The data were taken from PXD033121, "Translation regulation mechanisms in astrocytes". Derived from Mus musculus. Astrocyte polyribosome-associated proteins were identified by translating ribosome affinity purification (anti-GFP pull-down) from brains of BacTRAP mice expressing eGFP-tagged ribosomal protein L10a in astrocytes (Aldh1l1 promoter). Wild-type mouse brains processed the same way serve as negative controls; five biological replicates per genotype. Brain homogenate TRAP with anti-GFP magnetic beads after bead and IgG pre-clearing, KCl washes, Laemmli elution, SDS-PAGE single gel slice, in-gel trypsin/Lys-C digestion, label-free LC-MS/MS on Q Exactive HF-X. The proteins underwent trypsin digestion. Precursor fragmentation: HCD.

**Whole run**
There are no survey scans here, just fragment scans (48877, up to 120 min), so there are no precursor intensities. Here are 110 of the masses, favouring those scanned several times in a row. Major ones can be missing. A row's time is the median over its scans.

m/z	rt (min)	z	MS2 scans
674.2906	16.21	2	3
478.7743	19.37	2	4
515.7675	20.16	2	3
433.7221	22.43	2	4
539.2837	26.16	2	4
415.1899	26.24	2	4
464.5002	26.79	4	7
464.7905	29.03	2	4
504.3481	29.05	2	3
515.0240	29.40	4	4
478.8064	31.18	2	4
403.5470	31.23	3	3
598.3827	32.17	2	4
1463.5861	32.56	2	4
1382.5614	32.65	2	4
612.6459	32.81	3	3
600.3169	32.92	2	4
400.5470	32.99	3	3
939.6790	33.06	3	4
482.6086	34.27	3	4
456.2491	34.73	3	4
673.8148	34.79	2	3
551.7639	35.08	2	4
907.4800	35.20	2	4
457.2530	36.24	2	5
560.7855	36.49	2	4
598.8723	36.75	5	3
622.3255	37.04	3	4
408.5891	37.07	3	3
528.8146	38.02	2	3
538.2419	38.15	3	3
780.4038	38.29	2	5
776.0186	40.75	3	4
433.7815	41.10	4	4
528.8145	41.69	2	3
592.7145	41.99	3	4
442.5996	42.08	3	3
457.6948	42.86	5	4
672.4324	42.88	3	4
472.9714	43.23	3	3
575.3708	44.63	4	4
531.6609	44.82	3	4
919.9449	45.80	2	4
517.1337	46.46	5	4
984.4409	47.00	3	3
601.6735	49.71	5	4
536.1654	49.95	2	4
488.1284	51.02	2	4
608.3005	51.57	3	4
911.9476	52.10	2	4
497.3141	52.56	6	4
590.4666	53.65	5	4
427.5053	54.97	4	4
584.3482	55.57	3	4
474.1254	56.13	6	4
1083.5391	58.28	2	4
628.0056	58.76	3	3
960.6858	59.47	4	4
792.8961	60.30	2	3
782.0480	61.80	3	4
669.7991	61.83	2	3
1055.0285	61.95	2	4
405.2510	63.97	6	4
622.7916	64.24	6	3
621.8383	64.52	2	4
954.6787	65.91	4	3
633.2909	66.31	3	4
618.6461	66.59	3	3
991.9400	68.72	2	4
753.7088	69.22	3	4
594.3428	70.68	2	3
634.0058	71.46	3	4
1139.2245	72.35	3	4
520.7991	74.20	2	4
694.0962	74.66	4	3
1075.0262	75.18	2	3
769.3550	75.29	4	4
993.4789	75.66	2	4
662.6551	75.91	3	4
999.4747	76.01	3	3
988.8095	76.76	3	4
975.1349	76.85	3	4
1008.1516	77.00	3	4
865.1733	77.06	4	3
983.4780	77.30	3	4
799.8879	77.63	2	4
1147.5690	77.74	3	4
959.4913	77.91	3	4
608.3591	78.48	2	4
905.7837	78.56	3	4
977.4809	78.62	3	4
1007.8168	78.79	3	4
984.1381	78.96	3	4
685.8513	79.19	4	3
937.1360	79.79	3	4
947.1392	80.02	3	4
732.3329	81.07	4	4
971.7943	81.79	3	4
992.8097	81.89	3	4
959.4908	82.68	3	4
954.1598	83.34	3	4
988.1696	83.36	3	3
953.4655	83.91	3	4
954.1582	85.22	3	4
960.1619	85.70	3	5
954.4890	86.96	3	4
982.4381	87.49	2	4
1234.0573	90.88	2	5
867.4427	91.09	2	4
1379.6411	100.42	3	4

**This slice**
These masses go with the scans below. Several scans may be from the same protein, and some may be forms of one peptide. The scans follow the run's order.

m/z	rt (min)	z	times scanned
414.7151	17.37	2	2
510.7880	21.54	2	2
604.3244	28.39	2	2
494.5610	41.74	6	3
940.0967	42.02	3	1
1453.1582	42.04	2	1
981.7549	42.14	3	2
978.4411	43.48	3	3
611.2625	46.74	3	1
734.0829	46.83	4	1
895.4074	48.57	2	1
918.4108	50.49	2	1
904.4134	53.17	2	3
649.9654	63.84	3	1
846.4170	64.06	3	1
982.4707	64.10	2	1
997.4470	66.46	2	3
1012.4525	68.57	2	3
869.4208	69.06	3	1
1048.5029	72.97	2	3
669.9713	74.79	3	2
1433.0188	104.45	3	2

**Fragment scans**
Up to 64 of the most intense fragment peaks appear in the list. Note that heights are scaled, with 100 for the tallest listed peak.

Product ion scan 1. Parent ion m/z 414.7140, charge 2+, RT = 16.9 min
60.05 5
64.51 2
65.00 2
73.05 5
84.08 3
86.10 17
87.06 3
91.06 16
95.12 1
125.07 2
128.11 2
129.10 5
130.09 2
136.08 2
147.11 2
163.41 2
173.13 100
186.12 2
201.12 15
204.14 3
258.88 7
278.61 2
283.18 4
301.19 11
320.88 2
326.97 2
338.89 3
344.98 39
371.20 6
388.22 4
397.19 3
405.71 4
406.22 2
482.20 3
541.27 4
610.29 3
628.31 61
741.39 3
Peptide candidates:
* SLSH(+15.99)SPGK, fairly high, 90%
Source protein: Ig gamma-1 chain C region secreted form (Ighg1, P01868)
Labelled peaks:
a1	60.05
immonium K-NH3	84.08
immonium L/I	86.10
y1-H2O	129.10
y1-NH3	130.09
y1	147.11
a2	173.13
y2-H2O	186.12
b2	201.12
y2	204.14
y3-H2O	283.18
y3	301.19
y7^2+	371.20
y4	388.22
precursor-H2O^2+	405.71
y5	541.27
y6-H2O	610.29
y6	628.31
y7	741.39

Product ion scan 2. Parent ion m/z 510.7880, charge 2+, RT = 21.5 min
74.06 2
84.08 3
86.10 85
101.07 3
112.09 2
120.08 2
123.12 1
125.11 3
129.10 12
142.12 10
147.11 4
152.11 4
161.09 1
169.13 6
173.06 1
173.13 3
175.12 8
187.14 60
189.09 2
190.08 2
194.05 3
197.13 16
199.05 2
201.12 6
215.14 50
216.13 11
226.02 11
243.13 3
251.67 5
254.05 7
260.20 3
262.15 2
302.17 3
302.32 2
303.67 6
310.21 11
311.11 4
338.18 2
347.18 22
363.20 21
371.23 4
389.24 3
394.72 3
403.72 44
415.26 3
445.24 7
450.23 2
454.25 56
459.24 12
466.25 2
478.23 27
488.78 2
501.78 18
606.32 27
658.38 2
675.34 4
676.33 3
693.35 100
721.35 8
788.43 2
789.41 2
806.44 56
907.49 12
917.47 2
Peptide candidates:
* LTISKDTSR, high, 99%
Source protein: Immunoglobulin heavy variable V8-12 (Ighv8-12, A0A0G2JDE1)
Labelled peaks:
immonium T	74.06
immonium K-NH3	84.08
immonium L/I	86.10
immonium R-NH3	112.09
internal-TS-CO	161.09
internal-IS-CO	173.13
y1	175.12
a2	187.14
internal-TS	189.09
b2-H2O	197.13
internal-IS	201.12
b2	215.14
internal-SK	216.13
y2	262.15
internal-TIS	302.17
y5^2+	303.67
b3-H2O	310.21
y6-H2O^2+	338.18
y6^2+	347.18
y3	363.20
y7-H2O^2+	394.72
y7^2+	403.72
b4	415.26
y8-H2O^2+	445.24
y8^2+	454.25
y4	478.23
precursor-H2O^2+	501.78
y5	606.32
b6	658.38
y6-H2O	675.34
y6-NH3	676.33
y6	693.35
y7-H2O	788.43
y7-NH3	789.41
y7	806.44
y8	907.49

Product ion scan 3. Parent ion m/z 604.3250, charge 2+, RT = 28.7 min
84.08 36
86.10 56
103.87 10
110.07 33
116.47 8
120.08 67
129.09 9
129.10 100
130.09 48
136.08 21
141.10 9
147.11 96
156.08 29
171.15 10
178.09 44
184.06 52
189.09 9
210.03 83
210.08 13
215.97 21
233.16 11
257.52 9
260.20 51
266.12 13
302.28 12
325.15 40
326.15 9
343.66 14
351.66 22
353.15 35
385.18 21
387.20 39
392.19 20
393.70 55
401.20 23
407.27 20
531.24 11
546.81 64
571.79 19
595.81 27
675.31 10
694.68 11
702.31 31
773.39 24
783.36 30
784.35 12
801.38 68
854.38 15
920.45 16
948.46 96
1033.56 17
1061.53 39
Peptide candidates:
* DTSRNQVFLK, high, 98%
Source protein: Immunoglobulin heavy variable V8-12 (Ighv8-12, A0A0G2JDE1)
Labelled peaks:
immonium K-NH3	84.08
immonium L/I	86.10
immonium F	120.08
y1-H2O	129.10
y1-NH3	130.09
y1	147.11
a2	189.09
y2	260.20
b6^2+	351.66
b7-H2O^2+	392.19
b7^2+	401.20
y3	407.27
y9^2+	546.81
precursor-NH3^2+	595.81
b6	702.31
a7	773.39
b7-H2O	783.36
b7-NH3	784.35
b7	801.38
a8	920.45
b8	948.46
b9	1061.53

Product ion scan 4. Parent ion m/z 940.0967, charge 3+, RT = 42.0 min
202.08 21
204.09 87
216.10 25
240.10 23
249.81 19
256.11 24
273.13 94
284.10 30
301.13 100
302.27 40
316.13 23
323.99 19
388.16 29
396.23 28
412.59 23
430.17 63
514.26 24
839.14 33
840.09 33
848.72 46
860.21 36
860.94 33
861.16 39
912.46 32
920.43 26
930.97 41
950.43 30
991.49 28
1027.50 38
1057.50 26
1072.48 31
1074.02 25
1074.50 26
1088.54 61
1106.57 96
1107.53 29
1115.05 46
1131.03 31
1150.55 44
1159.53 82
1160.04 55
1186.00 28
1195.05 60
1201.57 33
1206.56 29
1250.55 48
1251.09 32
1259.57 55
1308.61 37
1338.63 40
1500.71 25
Peptide candidates:
* NWEAGNTFTC(+57.02)SVLHEGLHNHHTEK, fairly high, 90%
Source protein: Ig gamma-1 chain C region secreted form (Ighg1, P01868)
Labelled peaks:
a2	273.13
b2-NH3	284.10
b2	301.13
b3	430.17
y4	514.26
b17-NH3^2+	950.43
y18^2+	1074.02
y19^2+	1131.03
y20-H2O^2+	1150.55
y20^2+	1159.53
y21^2+	1195.05
y10	1201.57
y22-H2O^2+	1250.55
y22^2+	1259.57
y11	1338.63

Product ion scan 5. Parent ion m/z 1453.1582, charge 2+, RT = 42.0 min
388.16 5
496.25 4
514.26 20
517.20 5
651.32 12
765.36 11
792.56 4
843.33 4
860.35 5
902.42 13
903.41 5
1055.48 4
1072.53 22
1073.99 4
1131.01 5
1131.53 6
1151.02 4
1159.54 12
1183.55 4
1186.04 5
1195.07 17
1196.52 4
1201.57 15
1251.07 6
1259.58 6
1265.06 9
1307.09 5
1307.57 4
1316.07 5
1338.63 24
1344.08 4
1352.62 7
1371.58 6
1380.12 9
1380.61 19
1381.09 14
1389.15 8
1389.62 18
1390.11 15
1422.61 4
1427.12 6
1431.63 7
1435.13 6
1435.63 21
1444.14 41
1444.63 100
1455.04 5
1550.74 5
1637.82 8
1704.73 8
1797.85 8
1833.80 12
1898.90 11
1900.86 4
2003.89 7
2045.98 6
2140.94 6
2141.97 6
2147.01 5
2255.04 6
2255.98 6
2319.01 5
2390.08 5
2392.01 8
Relative to scan 4, this peptide measures about 87.03 Da heavier. Recurring here: scan 4's y4, y10, y11, y20^2+, y21^2+ and y22^2+. Moved by the same mass: that scan's b2 to 388.16 (b3 here), b3 to 517.20 (b4 here).
Peptide candidates:
* SNWEAGNTFTC(+57.02)SVLHEGLHNHHTEK, high, 99%
Source protein: Ig gamma-1 chain C region secreted form (Ighg1, P01868)
Labelled peaks:
b3	388.16
y4-H2O	496.25
y4	514.26
b4	517.20
y5	651.32
y6	765.36
b8-NH3	843.33
b8	860.35
y7	902.42
y9-NH3	1055.48
y9	1072.53
y18^2+	1073.99
y20-NH3^2+	1151.02
y20^2+	1159.54
y10-H2O	1183.55
y21-H2O^2+	1186.04
y21^2+	1195.07
b21^2+	1196.52
y10	1201.57
y22-NH3^2+	1251.07
y22^2+	1259.58
b22^2+	1265.06
b23-NH3^2+	1307.09
y11	1338.63
y23-NH3^2+	1344.08
y23^2+	1352.62
b24-NH3^2+	1371.58
b24^2+	1380.12
precursor-H2O^2+	1444.14
precursor-NH3^2+	1444.63
y14	1637.82
b15	1704.73
y15	1797.85
b16	1833.80
y16	1898.90
b18	2003.89
y17	2045.98
b19	2140.94
y18	2147.01
b21	2392.01

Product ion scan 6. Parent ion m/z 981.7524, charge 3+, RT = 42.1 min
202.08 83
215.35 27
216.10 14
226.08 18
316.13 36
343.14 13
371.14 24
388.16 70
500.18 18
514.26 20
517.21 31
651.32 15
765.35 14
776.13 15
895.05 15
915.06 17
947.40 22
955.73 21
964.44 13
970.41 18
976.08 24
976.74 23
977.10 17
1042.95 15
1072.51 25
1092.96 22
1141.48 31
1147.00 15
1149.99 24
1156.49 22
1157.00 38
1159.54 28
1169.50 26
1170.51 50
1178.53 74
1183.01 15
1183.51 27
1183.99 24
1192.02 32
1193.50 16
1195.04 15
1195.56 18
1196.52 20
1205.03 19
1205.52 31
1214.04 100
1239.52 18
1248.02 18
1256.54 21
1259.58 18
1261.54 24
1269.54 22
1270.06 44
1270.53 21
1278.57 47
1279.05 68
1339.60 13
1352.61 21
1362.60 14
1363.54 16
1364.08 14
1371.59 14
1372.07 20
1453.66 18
Peptide candidates:
* SNWEAGNTFTC(+57.02)SVLHEGLHNHHTEK with a calcium ion in place of two protons (+37.947 Da) (unlocalised), low, 40%
Source protein: Ig gamma-1 chain C region secreted form (Ighg1, P01868), if the peptide is right
Labelled peaks:
b2	202.08
internal-WE	316.13
b3-NH3	371.14
b3	388.16
b4-NH3	500.18
y4	514.26
b4	517.21
y5	651.32
y6	765.35
precursor-NH3^3+	976.08
y9	1072.51
y19-NH3^2+	1141.48
y19^2+	1149.99
y20-H2O^2+	1169.50
y20^2+	1178.53
y21-H2O^2+	1205.03
y21-NH3^2+	1205.52
y21^2+	1214.04
y10	1239.52
y22-H2O^2+	1269.54
y22-NH3^2+	1270.06
y22^2+	1278.57
y23-H2O^2+	1362.60
y23^2+	1371.59

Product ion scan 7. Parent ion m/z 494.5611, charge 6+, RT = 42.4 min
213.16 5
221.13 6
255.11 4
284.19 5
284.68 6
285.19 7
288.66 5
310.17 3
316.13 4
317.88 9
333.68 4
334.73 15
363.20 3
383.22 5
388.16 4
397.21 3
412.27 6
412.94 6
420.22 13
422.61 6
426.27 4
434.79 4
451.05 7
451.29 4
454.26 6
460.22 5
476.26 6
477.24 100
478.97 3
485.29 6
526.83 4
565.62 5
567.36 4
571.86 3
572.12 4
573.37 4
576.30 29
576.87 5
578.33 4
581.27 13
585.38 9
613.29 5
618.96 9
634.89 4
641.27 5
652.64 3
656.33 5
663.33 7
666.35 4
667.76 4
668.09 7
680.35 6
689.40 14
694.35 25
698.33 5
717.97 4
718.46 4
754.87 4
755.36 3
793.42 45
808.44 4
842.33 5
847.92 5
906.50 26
Peptide candidates:
* SNWEAGNTFTC(+57.02)SVLHEGLHNHHTE(+57.02)K, very low, 5%
* SNWEAGNTFTC(+57.02)SVLHEGLHNH(+57.02)HTEK, very low, 5%
* SNWEAGNTFTC(+57.02)SVLHEGLHNHH(+57.02)TEK, very low, 5%
* SNWEAGNTFTC(+57.02)SVLHE(+57.02)GLHNHHTEK, very low, 5%
Positional isomers that this scan does not fully resolve.
Source protein: Ig gamma-1 chain C region secreted form (Ighg1, P01868), if the peptide is right
Labelled peaks (best match):
b3	388.16
y14^3+	565.62
y15^3+	618.96
y16^3+	652.64
y11^2+	698.33
y12^2+	754.87
b8-H2O	842.33
y14^2+	847.92

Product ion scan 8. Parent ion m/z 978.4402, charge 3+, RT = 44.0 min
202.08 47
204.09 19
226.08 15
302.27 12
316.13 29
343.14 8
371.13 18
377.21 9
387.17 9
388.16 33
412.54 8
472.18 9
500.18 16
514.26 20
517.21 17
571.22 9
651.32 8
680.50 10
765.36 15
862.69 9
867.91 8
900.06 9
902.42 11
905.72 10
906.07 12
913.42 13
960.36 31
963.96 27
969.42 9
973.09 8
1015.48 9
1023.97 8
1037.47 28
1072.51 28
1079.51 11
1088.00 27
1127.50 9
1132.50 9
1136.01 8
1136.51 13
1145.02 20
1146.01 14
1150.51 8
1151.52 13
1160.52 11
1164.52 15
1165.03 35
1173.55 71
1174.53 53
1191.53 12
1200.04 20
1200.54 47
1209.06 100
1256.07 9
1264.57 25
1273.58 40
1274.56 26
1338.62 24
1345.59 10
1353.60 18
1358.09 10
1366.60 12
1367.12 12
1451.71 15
Compared with scan 5, this peptide measures about 28.00 Da heavier. Recurring here: scan 5's b3, b4, y4, y5, y6, y7, y9 and y11. Shifted by that mass, divided by the ion's charge: scan 5's y18^2+ to 1088.00, y20^2+ to 1173.55, y21^2+ to 1209.06, y22^2+ to 1273.58, y23^2+ to 1366.60.
Peptide candidates:
* SNWEAGNTFTC(+57.02)S(+27.99)VLHEGLHNHHTEK, medium, 80%
* SNWEAGNTFT(+27.99)C(+57.02)SVLHEGLHNHHTEK, very low, 5%
Positional isomers that this scan does not fully resolve.
Source protein: Ig gamma-1 chain C region secreted form (Ighg1, P01868)
Labelled peaks (best match):
b2	202.08
internal-WE	316.13
b3-NH3	371.13
y3	377.21
b3	388.16
b4-NH3	500.18
y4	514.26
b4	517.21
b5-NH3	571.22
y5	651.32
y6	765.36
y7	902.42
y15^2+	913.42
y16^2+	963.96
y17^2+	1037.47
y9	1072.51
y18-NH3^2+	1079.51
y18^2+	1088.00
y19-H2O^2+	1136.01
y19-NH3^2+	1136.51
y19^2+	1145.02
y20-H2O^2+	1164.52
y20-NH3^2+	1165.03
y20^2+	1173.55
y21-H2O^2+	1200.04
y21-NH3^2+	1200.54
y21^2+	1209.06
y22-H2O^2+	1264.57
y22^2+	1273.58
y11	1338.62
y23-NH3^2+	1358.09
y23^2+	1366.60
y12	1451.71

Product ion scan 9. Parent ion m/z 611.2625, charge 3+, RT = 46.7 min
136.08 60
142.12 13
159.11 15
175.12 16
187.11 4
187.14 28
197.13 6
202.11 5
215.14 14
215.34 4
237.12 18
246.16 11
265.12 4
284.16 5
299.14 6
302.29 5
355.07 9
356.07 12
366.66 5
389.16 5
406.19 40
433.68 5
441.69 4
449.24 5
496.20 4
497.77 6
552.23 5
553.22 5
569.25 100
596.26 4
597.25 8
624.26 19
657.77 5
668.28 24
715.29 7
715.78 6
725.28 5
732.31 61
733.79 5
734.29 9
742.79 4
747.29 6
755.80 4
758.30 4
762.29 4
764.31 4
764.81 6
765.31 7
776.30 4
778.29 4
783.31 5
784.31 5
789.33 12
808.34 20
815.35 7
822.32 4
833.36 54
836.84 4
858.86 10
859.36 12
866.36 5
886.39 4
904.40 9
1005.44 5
Peptide candidates:
* ITSVDTADTATYYC(+57.02)AR with an aluminium ion in place of three protons (+23.958 Da) (unlocalised), fairly high, 90%
Source protein: Immunoglobulin heavy variable V8-12 (Ighv8-12, A0A0G2JDE1)
Labelled peaks:
immonium Y	136.08
internal-SV-CO	159.11
y1	175.12
internal-SV	187.11
a2	187.14
b2-H2O	197.13
b2	215.14
internal-TY-CO	237.12
y2	246.16
internal-TY	265.12
b3-H2O	284.16
y5^2+	366.66
y3-NH3	389.16
y3	406.19
y4-NH3	552.23
y4	569.25
y10^2+	596.26
y5-NH3	715.29
y5	732.31
y6-H2O	815.35
y6	833.36
y7-H2O	886.39
y7	904.40

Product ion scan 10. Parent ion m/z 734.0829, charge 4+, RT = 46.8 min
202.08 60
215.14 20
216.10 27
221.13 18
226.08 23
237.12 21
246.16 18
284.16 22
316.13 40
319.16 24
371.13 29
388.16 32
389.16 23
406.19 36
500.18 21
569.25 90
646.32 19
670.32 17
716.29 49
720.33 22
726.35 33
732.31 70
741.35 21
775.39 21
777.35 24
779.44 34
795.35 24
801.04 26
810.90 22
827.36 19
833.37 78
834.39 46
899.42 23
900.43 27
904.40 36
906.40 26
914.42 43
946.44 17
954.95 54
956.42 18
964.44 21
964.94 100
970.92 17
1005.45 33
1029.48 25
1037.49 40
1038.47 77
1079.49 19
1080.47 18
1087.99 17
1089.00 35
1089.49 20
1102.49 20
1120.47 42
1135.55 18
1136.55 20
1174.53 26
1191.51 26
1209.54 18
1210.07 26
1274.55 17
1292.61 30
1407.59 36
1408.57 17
Peptide candidates:
* SNWEAGNTFT(+27.99)C(+57.02)SVLHEGLHNHHTEK, very low, 20%
* SNWEAGNTFTC(+57.02)S(+27.99)VLHEGLHNHHTEK, very low, 10%
* SNWEAGNTFTC(+57.02)SVLHEGLHNHHT(+27.99)EK, very low, 5%
Positional isomers that this scan does not fully resolve.
Source protein: Ig gamma-1 chain C region secreted form (Ighg1, P01868), if the peptide is right
Labelled peaks (best match):
b2	202.08
b3-NH3	371.13
b3	388.16
b4-NH3	500.18
y14-NH3^2+	810.90
y15^2+	899.42
y16-H2O^2+	954.95
y17^2+	1037.49
y18-NH3^2+	1079.49
y18^2+	1087.99

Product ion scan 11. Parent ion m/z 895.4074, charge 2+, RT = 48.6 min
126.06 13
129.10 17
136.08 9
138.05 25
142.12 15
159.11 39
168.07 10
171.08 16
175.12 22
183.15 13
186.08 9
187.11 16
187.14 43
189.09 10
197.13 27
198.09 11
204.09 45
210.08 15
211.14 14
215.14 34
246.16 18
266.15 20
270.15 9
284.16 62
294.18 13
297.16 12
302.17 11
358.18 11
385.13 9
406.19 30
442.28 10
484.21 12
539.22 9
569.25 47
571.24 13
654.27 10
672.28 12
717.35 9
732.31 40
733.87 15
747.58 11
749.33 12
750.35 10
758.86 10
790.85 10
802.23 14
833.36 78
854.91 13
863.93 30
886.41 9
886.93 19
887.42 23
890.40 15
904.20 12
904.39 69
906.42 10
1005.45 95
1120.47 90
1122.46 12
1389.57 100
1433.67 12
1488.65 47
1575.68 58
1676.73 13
Relative to scan 9, this peptide measures about 41.97 Da lighter. Recurring here: that scan's b2, y1, y2, y3, y4, y5, y6 and y7.
Peptide candidates:
* ITSVD(-18.01)TADTATYYC(+57.02)AR, low, 55%
* ITSVDT(-18.01)ADTATYYC(+57.02)AR, very low, 30%
Positional isomers that this scan does not fully resolve.
Source protein: Immunoglobulin heavy variable V8-12 (Ighv8-12, A0A0G2JDE1)
Labelled peaks (best match):
immonium Y	136.08
internal-SV-CO	159.11
internal-TS-H2O	171.08
y1	175.12
internal-SV	187.11
a2	187.14
internal-TS	189.09
b2-H2O	197.13
b2	215.14
y2	246.16
b3-H2O	284.16
b3	302.17
internal-D(-18.01)TAD	385.13
y3	406.19
y4	569.25
y5	732.31
y6	833.36
b9	886.41
y7	904.39
y8	1005.45
y9	1120.47
y12	1389.57
y13	1488.65
y14	1575.68
y15	1676.73

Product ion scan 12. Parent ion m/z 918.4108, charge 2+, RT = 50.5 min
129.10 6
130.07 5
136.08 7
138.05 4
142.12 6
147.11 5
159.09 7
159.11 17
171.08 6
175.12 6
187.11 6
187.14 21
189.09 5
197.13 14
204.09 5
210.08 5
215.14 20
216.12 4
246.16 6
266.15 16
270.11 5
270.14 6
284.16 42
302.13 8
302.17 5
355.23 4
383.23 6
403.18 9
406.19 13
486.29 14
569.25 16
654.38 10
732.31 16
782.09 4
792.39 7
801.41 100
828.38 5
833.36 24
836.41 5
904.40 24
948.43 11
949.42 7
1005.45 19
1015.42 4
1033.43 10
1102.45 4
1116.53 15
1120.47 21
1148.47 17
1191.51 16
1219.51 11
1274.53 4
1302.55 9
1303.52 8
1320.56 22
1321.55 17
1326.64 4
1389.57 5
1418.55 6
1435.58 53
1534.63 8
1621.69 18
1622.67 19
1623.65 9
Relative to scan 9, the neutral mass is about 4.04 Da heavier. Recurring here: scan 9's b2, y1, y2, y3, y4, y5, y6 and y7.
Peptide candidates:
* ITSVDT(+27.99)ADTATYYC(+57.02)AR, medium, 80%
* ITSVDTADT(+27.99)ATYYC(+57.02)AR, very low, 5%
Positional isomers that this scan does not fully resolve.
Source protein: Immunoglobulin heavy variable V8-12 (Ighv8-12, A0A0G2JDE1)
Labelled peaks (best match):
immonium Y	136.08
internal-SV-CO	159.11
internal-TS-H2O	171.08
y1	175.12
internal-SV	187.11
a2	187.14
internal-TS	189.09
b2-H2O	197.13
b2	215.14
y2	246.16
b3-H2O	284.16
internal-SVD	302.13
b3	302.17
b4-H2O	383.23
internal-TSVD	403.18
y3	406.19
y4	569.25
y5	732.31
y6	833.36
y7	904.40
y8	1005.45
y9-H2O	1102.45
y9	1120.47
y10	1191.51
y11-H2O	1302.55
y11-NH3	1303.52
y11	1320.56
y12-NH3	1418.55
y12	1435.58
y14	1621.69

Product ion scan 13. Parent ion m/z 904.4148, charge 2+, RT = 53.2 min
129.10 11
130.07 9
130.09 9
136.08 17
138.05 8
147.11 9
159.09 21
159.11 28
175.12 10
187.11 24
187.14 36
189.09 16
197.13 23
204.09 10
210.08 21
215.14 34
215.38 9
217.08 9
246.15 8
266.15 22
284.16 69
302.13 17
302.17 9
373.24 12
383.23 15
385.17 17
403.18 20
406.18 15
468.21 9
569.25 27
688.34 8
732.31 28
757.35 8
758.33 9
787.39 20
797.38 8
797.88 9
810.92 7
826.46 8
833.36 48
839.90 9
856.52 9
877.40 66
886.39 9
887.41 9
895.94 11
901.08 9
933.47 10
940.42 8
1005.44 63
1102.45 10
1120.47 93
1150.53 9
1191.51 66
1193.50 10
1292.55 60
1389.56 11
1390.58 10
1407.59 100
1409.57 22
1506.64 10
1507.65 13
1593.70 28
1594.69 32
Against scan 9, the neutral mass is about 23.95 Da lighter. The peaks in common include that scan's b2, y1, y2, y3, y4, y5 and y6.
Peptide candidates:
* ITSVDTADTATYYC(+57.02)AR, high, 99%
Source protein: Immunoglobulin heavy variable V8-12 (Ighv8-12, A0A0G2JDE1)
Labelled peaks:
immonium Y	136.08
internal-SV-CO	159.11
y1	175.12
internal-SV	187.11
a2	187.14
internal-TS	189.09
b2-H2O	197.13
b2	215.14
internal-DT	217.08
y2	246.15
b3-H2O	284.16
internal-SVD	302.13
b3	302.17
b4-H2O	383.23
internal-TSVD	403.18
y3	406.18
y4	569.25
b7	688.34
y5	732.31
y6	833.36
y7-H2O	886.39
y8	1005.44
y9-H2O	1102.45
y9	1120.47
y10	1191.51
y11	1292.55
y12-H2O	1389.56
y12-NH3	1390.58
y12	1407.59
y13	1506.64
y13 13C	1507.65
y14	1593.70
y14 13C	1594.69

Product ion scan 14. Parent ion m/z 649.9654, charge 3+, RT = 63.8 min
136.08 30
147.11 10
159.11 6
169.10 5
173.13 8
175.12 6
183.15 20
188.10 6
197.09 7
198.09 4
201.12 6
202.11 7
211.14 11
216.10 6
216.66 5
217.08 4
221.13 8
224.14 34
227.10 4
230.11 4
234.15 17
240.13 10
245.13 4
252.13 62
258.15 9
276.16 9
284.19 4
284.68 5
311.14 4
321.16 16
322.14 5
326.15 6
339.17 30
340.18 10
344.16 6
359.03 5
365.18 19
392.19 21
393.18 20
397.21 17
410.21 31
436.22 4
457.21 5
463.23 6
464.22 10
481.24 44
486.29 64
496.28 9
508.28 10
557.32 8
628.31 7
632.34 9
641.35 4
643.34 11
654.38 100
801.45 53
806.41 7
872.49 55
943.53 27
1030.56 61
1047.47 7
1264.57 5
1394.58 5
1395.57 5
Peptide candidates:
* NTQPIMDTD(-18.01)GSYFVYSK, very low, 20%
* NTQPIMDTDGS(-18.01)YFVYSK, very low, 10%
Positional isomers that this scan does not fully resolve.
Source protein: Ig gamma-1 chain C region secreted form (Ighg1, P01868) (or a close relative), if the peptide is right
Labelled peaks (best match):
immonium Y	136.08
y1	147.11
a2	188.10
b2-H2O	198.09
b2	216.10
y2	234.15
b3-H2O	326.15
b3	344.16
y3	397.21
y4	496.28
y5	643.34
y6	806.41
y9	1047.47
y12	1394.58

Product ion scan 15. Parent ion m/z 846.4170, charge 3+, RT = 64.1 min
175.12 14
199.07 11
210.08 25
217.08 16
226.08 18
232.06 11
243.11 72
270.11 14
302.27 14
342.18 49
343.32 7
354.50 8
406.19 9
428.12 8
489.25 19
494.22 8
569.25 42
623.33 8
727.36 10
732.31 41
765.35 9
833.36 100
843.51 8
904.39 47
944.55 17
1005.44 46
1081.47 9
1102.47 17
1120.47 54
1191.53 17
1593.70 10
Against scan 13, the neutral mass is about 729.41 Da heavier. The peaks in common include that scan's y3, y4, y5, y6, y8, y9, y10 and y14. Shifted by that mass: scan 13's b2 to 944.55 (b8 here).
Peptide candidates:
* NQVFLKITSVDTADTATYYC(+57.02)AR, high, 99%
Source protein: Immunoglobulin heavy variable V8-12 (Ighv8-12, A0A0G2JDE1)
Labelled peaks:
y1	175.12
internal-DT-H2O	199.07
internal-DT	217.08
b2-NH3	226.08
b2	243.11
b3	342.18
y3	406.19
b4	489.25
y8-H2O^2+	494.22
y4	569.25
y5	732.31
y6	833.36
b7	843.51
y7	904.39
b8	944.55
y8	1005.44
y9-H2O	1102.47
y9	1120.47
y10	1191.53
y14	1593.70

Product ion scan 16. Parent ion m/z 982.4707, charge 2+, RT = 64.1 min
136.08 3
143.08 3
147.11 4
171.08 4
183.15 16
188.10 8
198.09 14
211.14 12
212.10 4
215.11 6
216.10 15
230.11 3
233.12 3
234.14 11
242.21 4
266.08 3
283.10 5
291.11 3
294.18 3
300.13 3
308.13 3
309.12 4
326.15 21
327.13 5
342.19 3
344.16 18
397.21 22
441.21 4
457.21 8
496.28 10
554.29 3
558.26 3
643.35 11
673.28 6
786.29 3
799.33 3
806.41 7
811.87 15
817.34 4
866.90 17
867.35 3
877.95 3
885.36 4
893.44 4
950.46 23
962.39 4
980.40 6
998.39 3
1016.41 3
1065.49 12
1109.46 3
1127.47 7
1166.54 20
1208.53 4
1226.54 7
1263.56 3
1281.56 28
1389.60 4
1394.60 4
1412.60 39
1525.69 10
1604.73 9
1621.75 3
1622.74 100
Peptide candidates:
* NTQPIMNTNGSYFVYSK, fairly high, 90%
Source protein: Ig gamma-1 chain C region secreted form (Ighg1, P01868)
Labelled peaks:
immonium Y	136.08
y1	147.11
a2	188.10
b2-H2O	198.09
b2	216.10
y2	234.14
b3-H2O	326.15
b3-NH3	327.13
internal-PIM	342.19
b3	344.16
y3	397.21
b4	441.21
y4	496.28
b5	554.29
y5	643.35
y6	806.41
y7	893.44
y8	950.46

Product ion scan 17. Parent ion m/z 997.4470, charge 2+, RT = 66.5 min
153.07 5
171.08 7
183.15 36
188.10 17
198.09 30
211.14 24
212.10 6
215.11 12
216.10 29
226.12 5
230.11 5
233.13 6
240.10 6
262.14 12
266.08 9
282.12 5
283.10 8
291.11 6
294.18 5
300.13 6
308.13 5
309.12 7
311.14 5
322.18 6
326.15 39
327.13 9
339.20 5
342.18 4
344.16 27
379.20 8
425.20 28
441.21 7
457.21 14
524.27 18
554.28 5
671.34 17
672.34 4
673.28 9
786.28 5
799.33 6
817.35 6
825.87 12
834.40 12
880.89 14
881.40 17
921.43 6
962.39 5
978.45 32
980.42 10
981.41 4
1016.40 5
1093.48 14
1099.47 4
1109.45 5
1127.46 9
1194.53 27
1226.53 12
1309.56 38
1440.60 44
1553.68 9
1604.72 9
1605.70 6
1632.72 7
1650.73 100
Peptide candidates:
* NTQPIMDTDGSYFVYS(+27.99)K, fairly high, 90%
Source protein: Ig gamma-1 chain C region secreted form (Ighg1, P01868) (or a close relative)
Labelled peaks:
internal-PI-CO	183.15
a2	188.10
b2-H2O	198.09
internal-PI	211.14
internal-TQ-H2O	212.10
b2	216.10
internal-QP	226.12
internal-TQ	230.11
y2	262.14
b3-H2O	326.15
b3-NH3	327.13
internal-QPI	339.20
internal-PIM	342.18
b3	344.16
y3	425.20
b4	441.21
internal-PIMD	457.21
y4	524.27
y5	671.34
y14-NH3^2+	817.35
y14^2+	825.87
y6	834.40
y15-H2O^2+	880.89
y15-NH3^2+	881.40
y7	921.43
y8	978.45
y9	1093.48
y10	1194.53
y11	1309.56
y12	1440.60
y13	1553.68
y14-H2O	1632.72
y14	1650.73

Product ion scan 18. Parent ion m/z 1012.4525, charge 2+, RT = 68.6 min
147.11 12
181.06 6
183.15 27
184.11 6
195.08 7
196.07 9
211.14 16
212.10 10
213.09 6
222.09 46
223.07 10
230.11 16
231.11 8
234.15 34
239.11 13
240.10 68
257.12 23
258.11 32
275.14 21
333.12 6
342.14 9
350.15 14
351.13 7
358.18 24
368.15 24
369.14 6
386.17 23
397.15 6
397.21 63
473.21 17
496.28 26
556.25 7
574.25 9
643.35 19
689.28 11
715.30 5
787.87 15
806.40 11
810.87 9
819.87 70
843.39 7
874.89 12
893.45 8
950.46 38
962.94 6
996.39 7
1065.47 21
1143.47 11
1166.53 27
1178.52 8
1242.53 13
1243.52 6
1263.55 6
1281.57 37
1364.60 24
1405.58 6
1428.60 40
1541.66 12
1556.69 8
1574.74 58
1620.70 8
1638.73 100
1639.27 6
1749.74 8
Peptide candidates:
* (+42.01)-NTQPIM(+15.99)DTDGSYFVYSK, medium, 80%
Source protein: Ig gamma-1 chain C region secreted form (Ighg1, P01868) (or a close relative), if the peptide is right
Labelled peaks:
y1	147.11
internal-PI-CO	183.15
internal-PI	211.14
a2	230.11
y2	234.15
b2-H2O	240.10
b2	258.11
internal-PIM(+15.99)	358.18
b3-H2O	368.15
b3-NH3	369.14
b3	386.17
y3	397.21
internal-PIM(+15.99)D	473.21
y4	496.28
internal-PIM(+15.99)DT	574.25
y5	643.35
internal-PIM(+15.99)DTD	689.28
y14-CH4SO^2+	787.87
y6	806.40
y14-H2O^2+	810.87
y14^2+	819.87
y15-H2O^2+	874.89
y7	893.45
y8	950.46
y9	1065.47
y10	1166.53
y11-H2O	1263.55
y11	1281.57
y12-CH4SO	1364.60
y12	1428.60
y14-CH4SO	1574.74
y14	1638.73

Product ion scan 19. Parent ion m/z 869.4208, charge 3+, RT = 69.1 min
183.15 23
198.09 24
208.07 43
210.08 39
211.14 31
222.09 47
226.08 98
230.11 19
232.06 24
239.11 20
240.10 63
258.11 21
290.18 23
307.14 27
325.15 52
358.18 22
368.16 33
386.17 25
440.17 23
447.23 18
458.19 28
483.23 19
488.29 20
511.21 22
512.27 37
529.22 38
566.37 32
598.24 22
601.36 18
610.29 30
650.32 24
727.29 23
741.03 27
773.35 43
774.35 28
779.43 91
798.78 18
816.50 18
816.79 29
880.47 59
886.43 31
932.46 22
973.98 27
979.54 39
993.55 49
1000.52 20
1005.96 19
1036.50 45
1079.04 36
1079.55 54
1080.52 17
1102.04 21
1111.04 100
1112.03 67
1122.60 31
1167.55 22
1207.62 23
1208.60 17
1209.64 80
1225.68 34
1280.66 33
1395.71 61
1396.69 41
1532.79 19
Peptide candidates:
* (+42.01)-NTQPIM(+15.99)DTDGSYFVYSKLNVQK, medium, 80%
Source protein: Ig gamma-1 chain C region secreted form (Ighg1, P01868) (or a close relative), if the peptide is right
Labelled peaks:
a2	230.11
b2-H2O	240.10
b2	258.11
internal-PIM(+15.99)	358.18
b3-H2O	368.16
b3	386.17
b4	483.23
y4	488.29
y5	601.36
y19^3+	741.03
y7	816.50
y16^2+	932.46
y17-CH4SO^2+	973.98
y8	979.54
y17^2+	1005.96
y19-CH4SO^2+	1079.04
y19-CH4SO^2+ 13C	1079.55
y19-H2O^2+	1102.04
y19^2+	1111.04
y10	1225.68
y13	1532.79

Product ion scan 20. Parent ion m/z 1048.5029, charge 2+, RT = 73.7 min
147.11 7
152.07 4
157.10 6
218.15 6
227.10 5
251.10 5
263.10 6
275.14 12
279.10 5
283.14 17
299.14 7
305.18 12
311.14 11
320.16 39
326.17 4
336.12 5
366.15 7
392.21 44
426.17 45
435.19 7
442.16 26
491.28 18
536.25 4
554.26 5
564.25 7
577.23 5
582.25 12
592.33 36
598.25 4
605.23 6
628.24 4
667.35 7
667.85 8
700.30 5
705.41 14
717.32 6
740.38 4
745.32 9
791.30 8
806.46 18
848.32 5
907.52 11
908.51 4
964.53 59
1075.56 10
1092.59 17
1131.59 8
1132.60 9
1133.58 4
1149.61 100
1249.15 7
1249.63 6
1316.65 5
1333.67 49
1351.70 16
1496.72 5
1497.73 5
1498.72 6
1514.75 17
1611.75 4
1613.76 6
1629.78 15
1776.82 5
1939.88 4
Peptide candidates:
* SYGYFDVWGAGTTVTVSSAK, fairly high, 85%
Source protein: Anti-H5N1 hemagglutinin monoclonal anitbody H5M9 heavy chain (U5LP42)
Labelled peaks:
y1	147.11
y2	218.15
b2	251.10
y3	305.18
y4	392.21
y5	491.28
y6	592.33

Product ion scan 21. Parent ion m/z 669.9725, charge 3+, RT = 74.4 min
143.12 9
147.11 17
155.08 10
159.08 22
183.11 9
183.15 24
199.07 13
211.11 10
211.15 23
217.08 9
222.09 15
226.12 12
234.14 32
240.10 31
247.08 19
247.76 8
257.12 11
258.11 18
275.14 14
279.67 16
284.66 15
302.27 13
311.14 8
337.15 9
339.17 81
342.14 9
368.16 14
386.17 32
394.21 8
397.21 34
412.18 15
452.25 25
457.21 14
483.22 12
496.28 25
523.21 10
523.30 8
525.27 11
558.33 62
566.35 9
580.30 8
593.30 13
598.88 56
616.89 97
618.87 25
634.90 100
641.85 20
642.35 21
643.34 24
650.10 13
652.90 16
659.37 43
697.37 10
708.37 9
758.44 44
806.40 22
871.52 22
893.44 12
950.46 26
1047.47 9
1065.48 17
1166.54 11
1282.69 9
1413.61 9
Peptide candidates:
* (+42.01)-NTQPIMDTDGSYFVYSK, fairly high, 90%
Source protein: Ig gamma-1 chain C region secreted form (Ighg1, P01868) (or a close relative)
Labelled peaks:
y1	147.11
y2	234.14
b2-H2O	240.10
b2	258.11
b3-H2O	368.16
b3	386.17
y3	397.21
internal-PIMD	457.21
b4	483.22
y4	496.28
y5	643.34
y6	806.40
y7	893.44
y8	950.46
y9-H2O	1047.47
y9	1065.48
y10	1166.54

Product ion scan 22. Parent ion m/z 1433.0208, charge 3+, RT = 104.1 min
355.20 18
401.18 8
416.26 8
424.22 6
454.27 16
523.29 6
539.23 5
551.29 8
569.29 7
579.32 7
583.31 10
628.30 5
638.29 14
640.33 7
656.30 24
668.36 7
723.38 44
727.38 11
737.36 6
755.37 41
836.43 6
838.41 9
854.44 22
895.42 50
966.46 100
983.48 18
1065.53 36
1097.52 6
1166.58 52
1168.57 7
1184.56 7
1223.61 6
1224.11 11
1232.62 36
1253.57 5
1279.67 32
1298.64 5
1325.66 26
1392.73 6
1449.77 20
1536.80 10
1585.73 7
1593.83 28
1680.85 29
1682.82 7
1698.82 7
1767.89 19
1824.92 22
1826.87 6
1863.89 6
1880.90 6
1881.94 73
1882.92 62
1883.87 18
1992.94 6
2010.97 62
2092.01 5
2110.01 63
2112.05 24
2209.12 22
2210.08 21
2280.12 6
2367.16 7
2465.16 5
Peptide candidates: no confident match

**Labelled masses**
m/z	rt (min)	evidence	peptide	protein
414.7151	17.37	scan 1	SLSH(+15.99)SPGK	Ighg1
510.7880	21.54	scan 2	LTISKDTSR	Ighv8-12
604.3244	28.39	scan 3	DTSRNQVFLK	Ighv8-12
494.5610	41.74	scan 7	SNWEAGNTFTC(+57.02)SVLHEGLHNHHTE(+57.02)K (only a guess)	Ighg1, if the peptide is right
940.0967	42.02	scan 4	NWEAGNTFTC(+57.02)SVLHEGLHNHHTEK	Ighg1
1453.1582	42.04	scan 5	SNWEAGNTFTC(+57.02)SVLHEGLHNHHTEK	Ighg1
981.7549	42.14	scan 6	SNWEAGNTFTC(+57.02)SVLHEGLHNHHTEK plus a calcium ion in place of two protons (+37.947 Da), site not determined (only a guess)	Ighg1, if the peptide is right
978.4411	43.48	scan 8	SNWEAGNTFTC(+57.02)S(+27.99)VLHEGLHNHHTEK (site uncertain)	Ighg1
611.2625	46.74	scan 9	ITSVDTADTATYYC(+57.02)AR and an aluminium ion in place of three protons (+23.958 Da), position not fixed by the fragments	Ighv8-12
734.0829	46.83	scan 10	SNWEAGNTFT(+27.99)C(+57.02)SVLHEGLHNHHTEK (only a guess)	Ighg1, if the peptide is right
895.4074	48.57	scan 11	ITSVD(-18.01)TADTATYYC(+57.02)AR (site uncertain)	Ighv8-12
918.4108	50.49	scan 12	ITSVDT(+27.99)ADTATYYC(+57.02)AR (site uncertain)	Ighv8-12
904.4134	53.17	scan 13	ITSVDTADTATYYC(+57.02)AR	Ighv8-12
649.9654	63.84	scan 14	NTQPIMDTD(-18.01)GSYFVYSK (only a guess)	Ighg1 (or a close relative), if the peptide is right
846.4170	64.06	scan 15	NQVFLKITSVDTADTATYYC(+57.02)AR	Ighv8-12
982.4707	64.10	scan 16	NTQPIMNTNGSYFVYSK	Ighg1
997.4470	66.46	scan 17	NTQPIMDTDGSYFVYS(+27.99)K	Ighg1 (or a close relative)
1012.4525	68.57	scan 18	(+42.01)-NTQPIM(+15.99)DTDGSYFVYSK (uncertain)	Ighg1 (or a close relative), if the peptide is right
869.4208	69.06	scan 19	(+42.01)-NTQPIM(+15.99)DTDGSYFVYSKLNVQK (uncertain)	Ighg1 (or a close relative), if the peptide is right
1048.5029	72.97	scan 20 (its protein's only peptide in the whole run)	SYGYFDVWGAGTTVTVSSAK	Anti-H5N1 hemagglutinin monoclonal anitbody H5M9 heavy chain (U5LP42) (rests on one peptide)
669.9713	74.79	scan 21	(+42.01)-NTQPIMDTDGSYFVYSK	Ighg1 (or a close relative)
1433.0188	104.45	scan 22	no label	-

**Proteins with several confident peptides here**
- Scans 1, 4, 5, 8, 16, 17 and 21: 5 peptides of Ig gamma-1 chain C region secreted form (Ighg1, P01868). These scans cover residues 270-286 and 292-324 of its 324 residues. 1 of the peptides could also come from a close relative. Scans 6, 7, 10, 14, 18 and 19 may belong here too.
- Scans 2, 3, 9, 11, 12, 13 and 15: 4 peptides of Immunoglobulin heavy variable V8-12 (Ighv8-12, A0A0G2JDE1). These scans cover residues 88-118 of its 119 residues.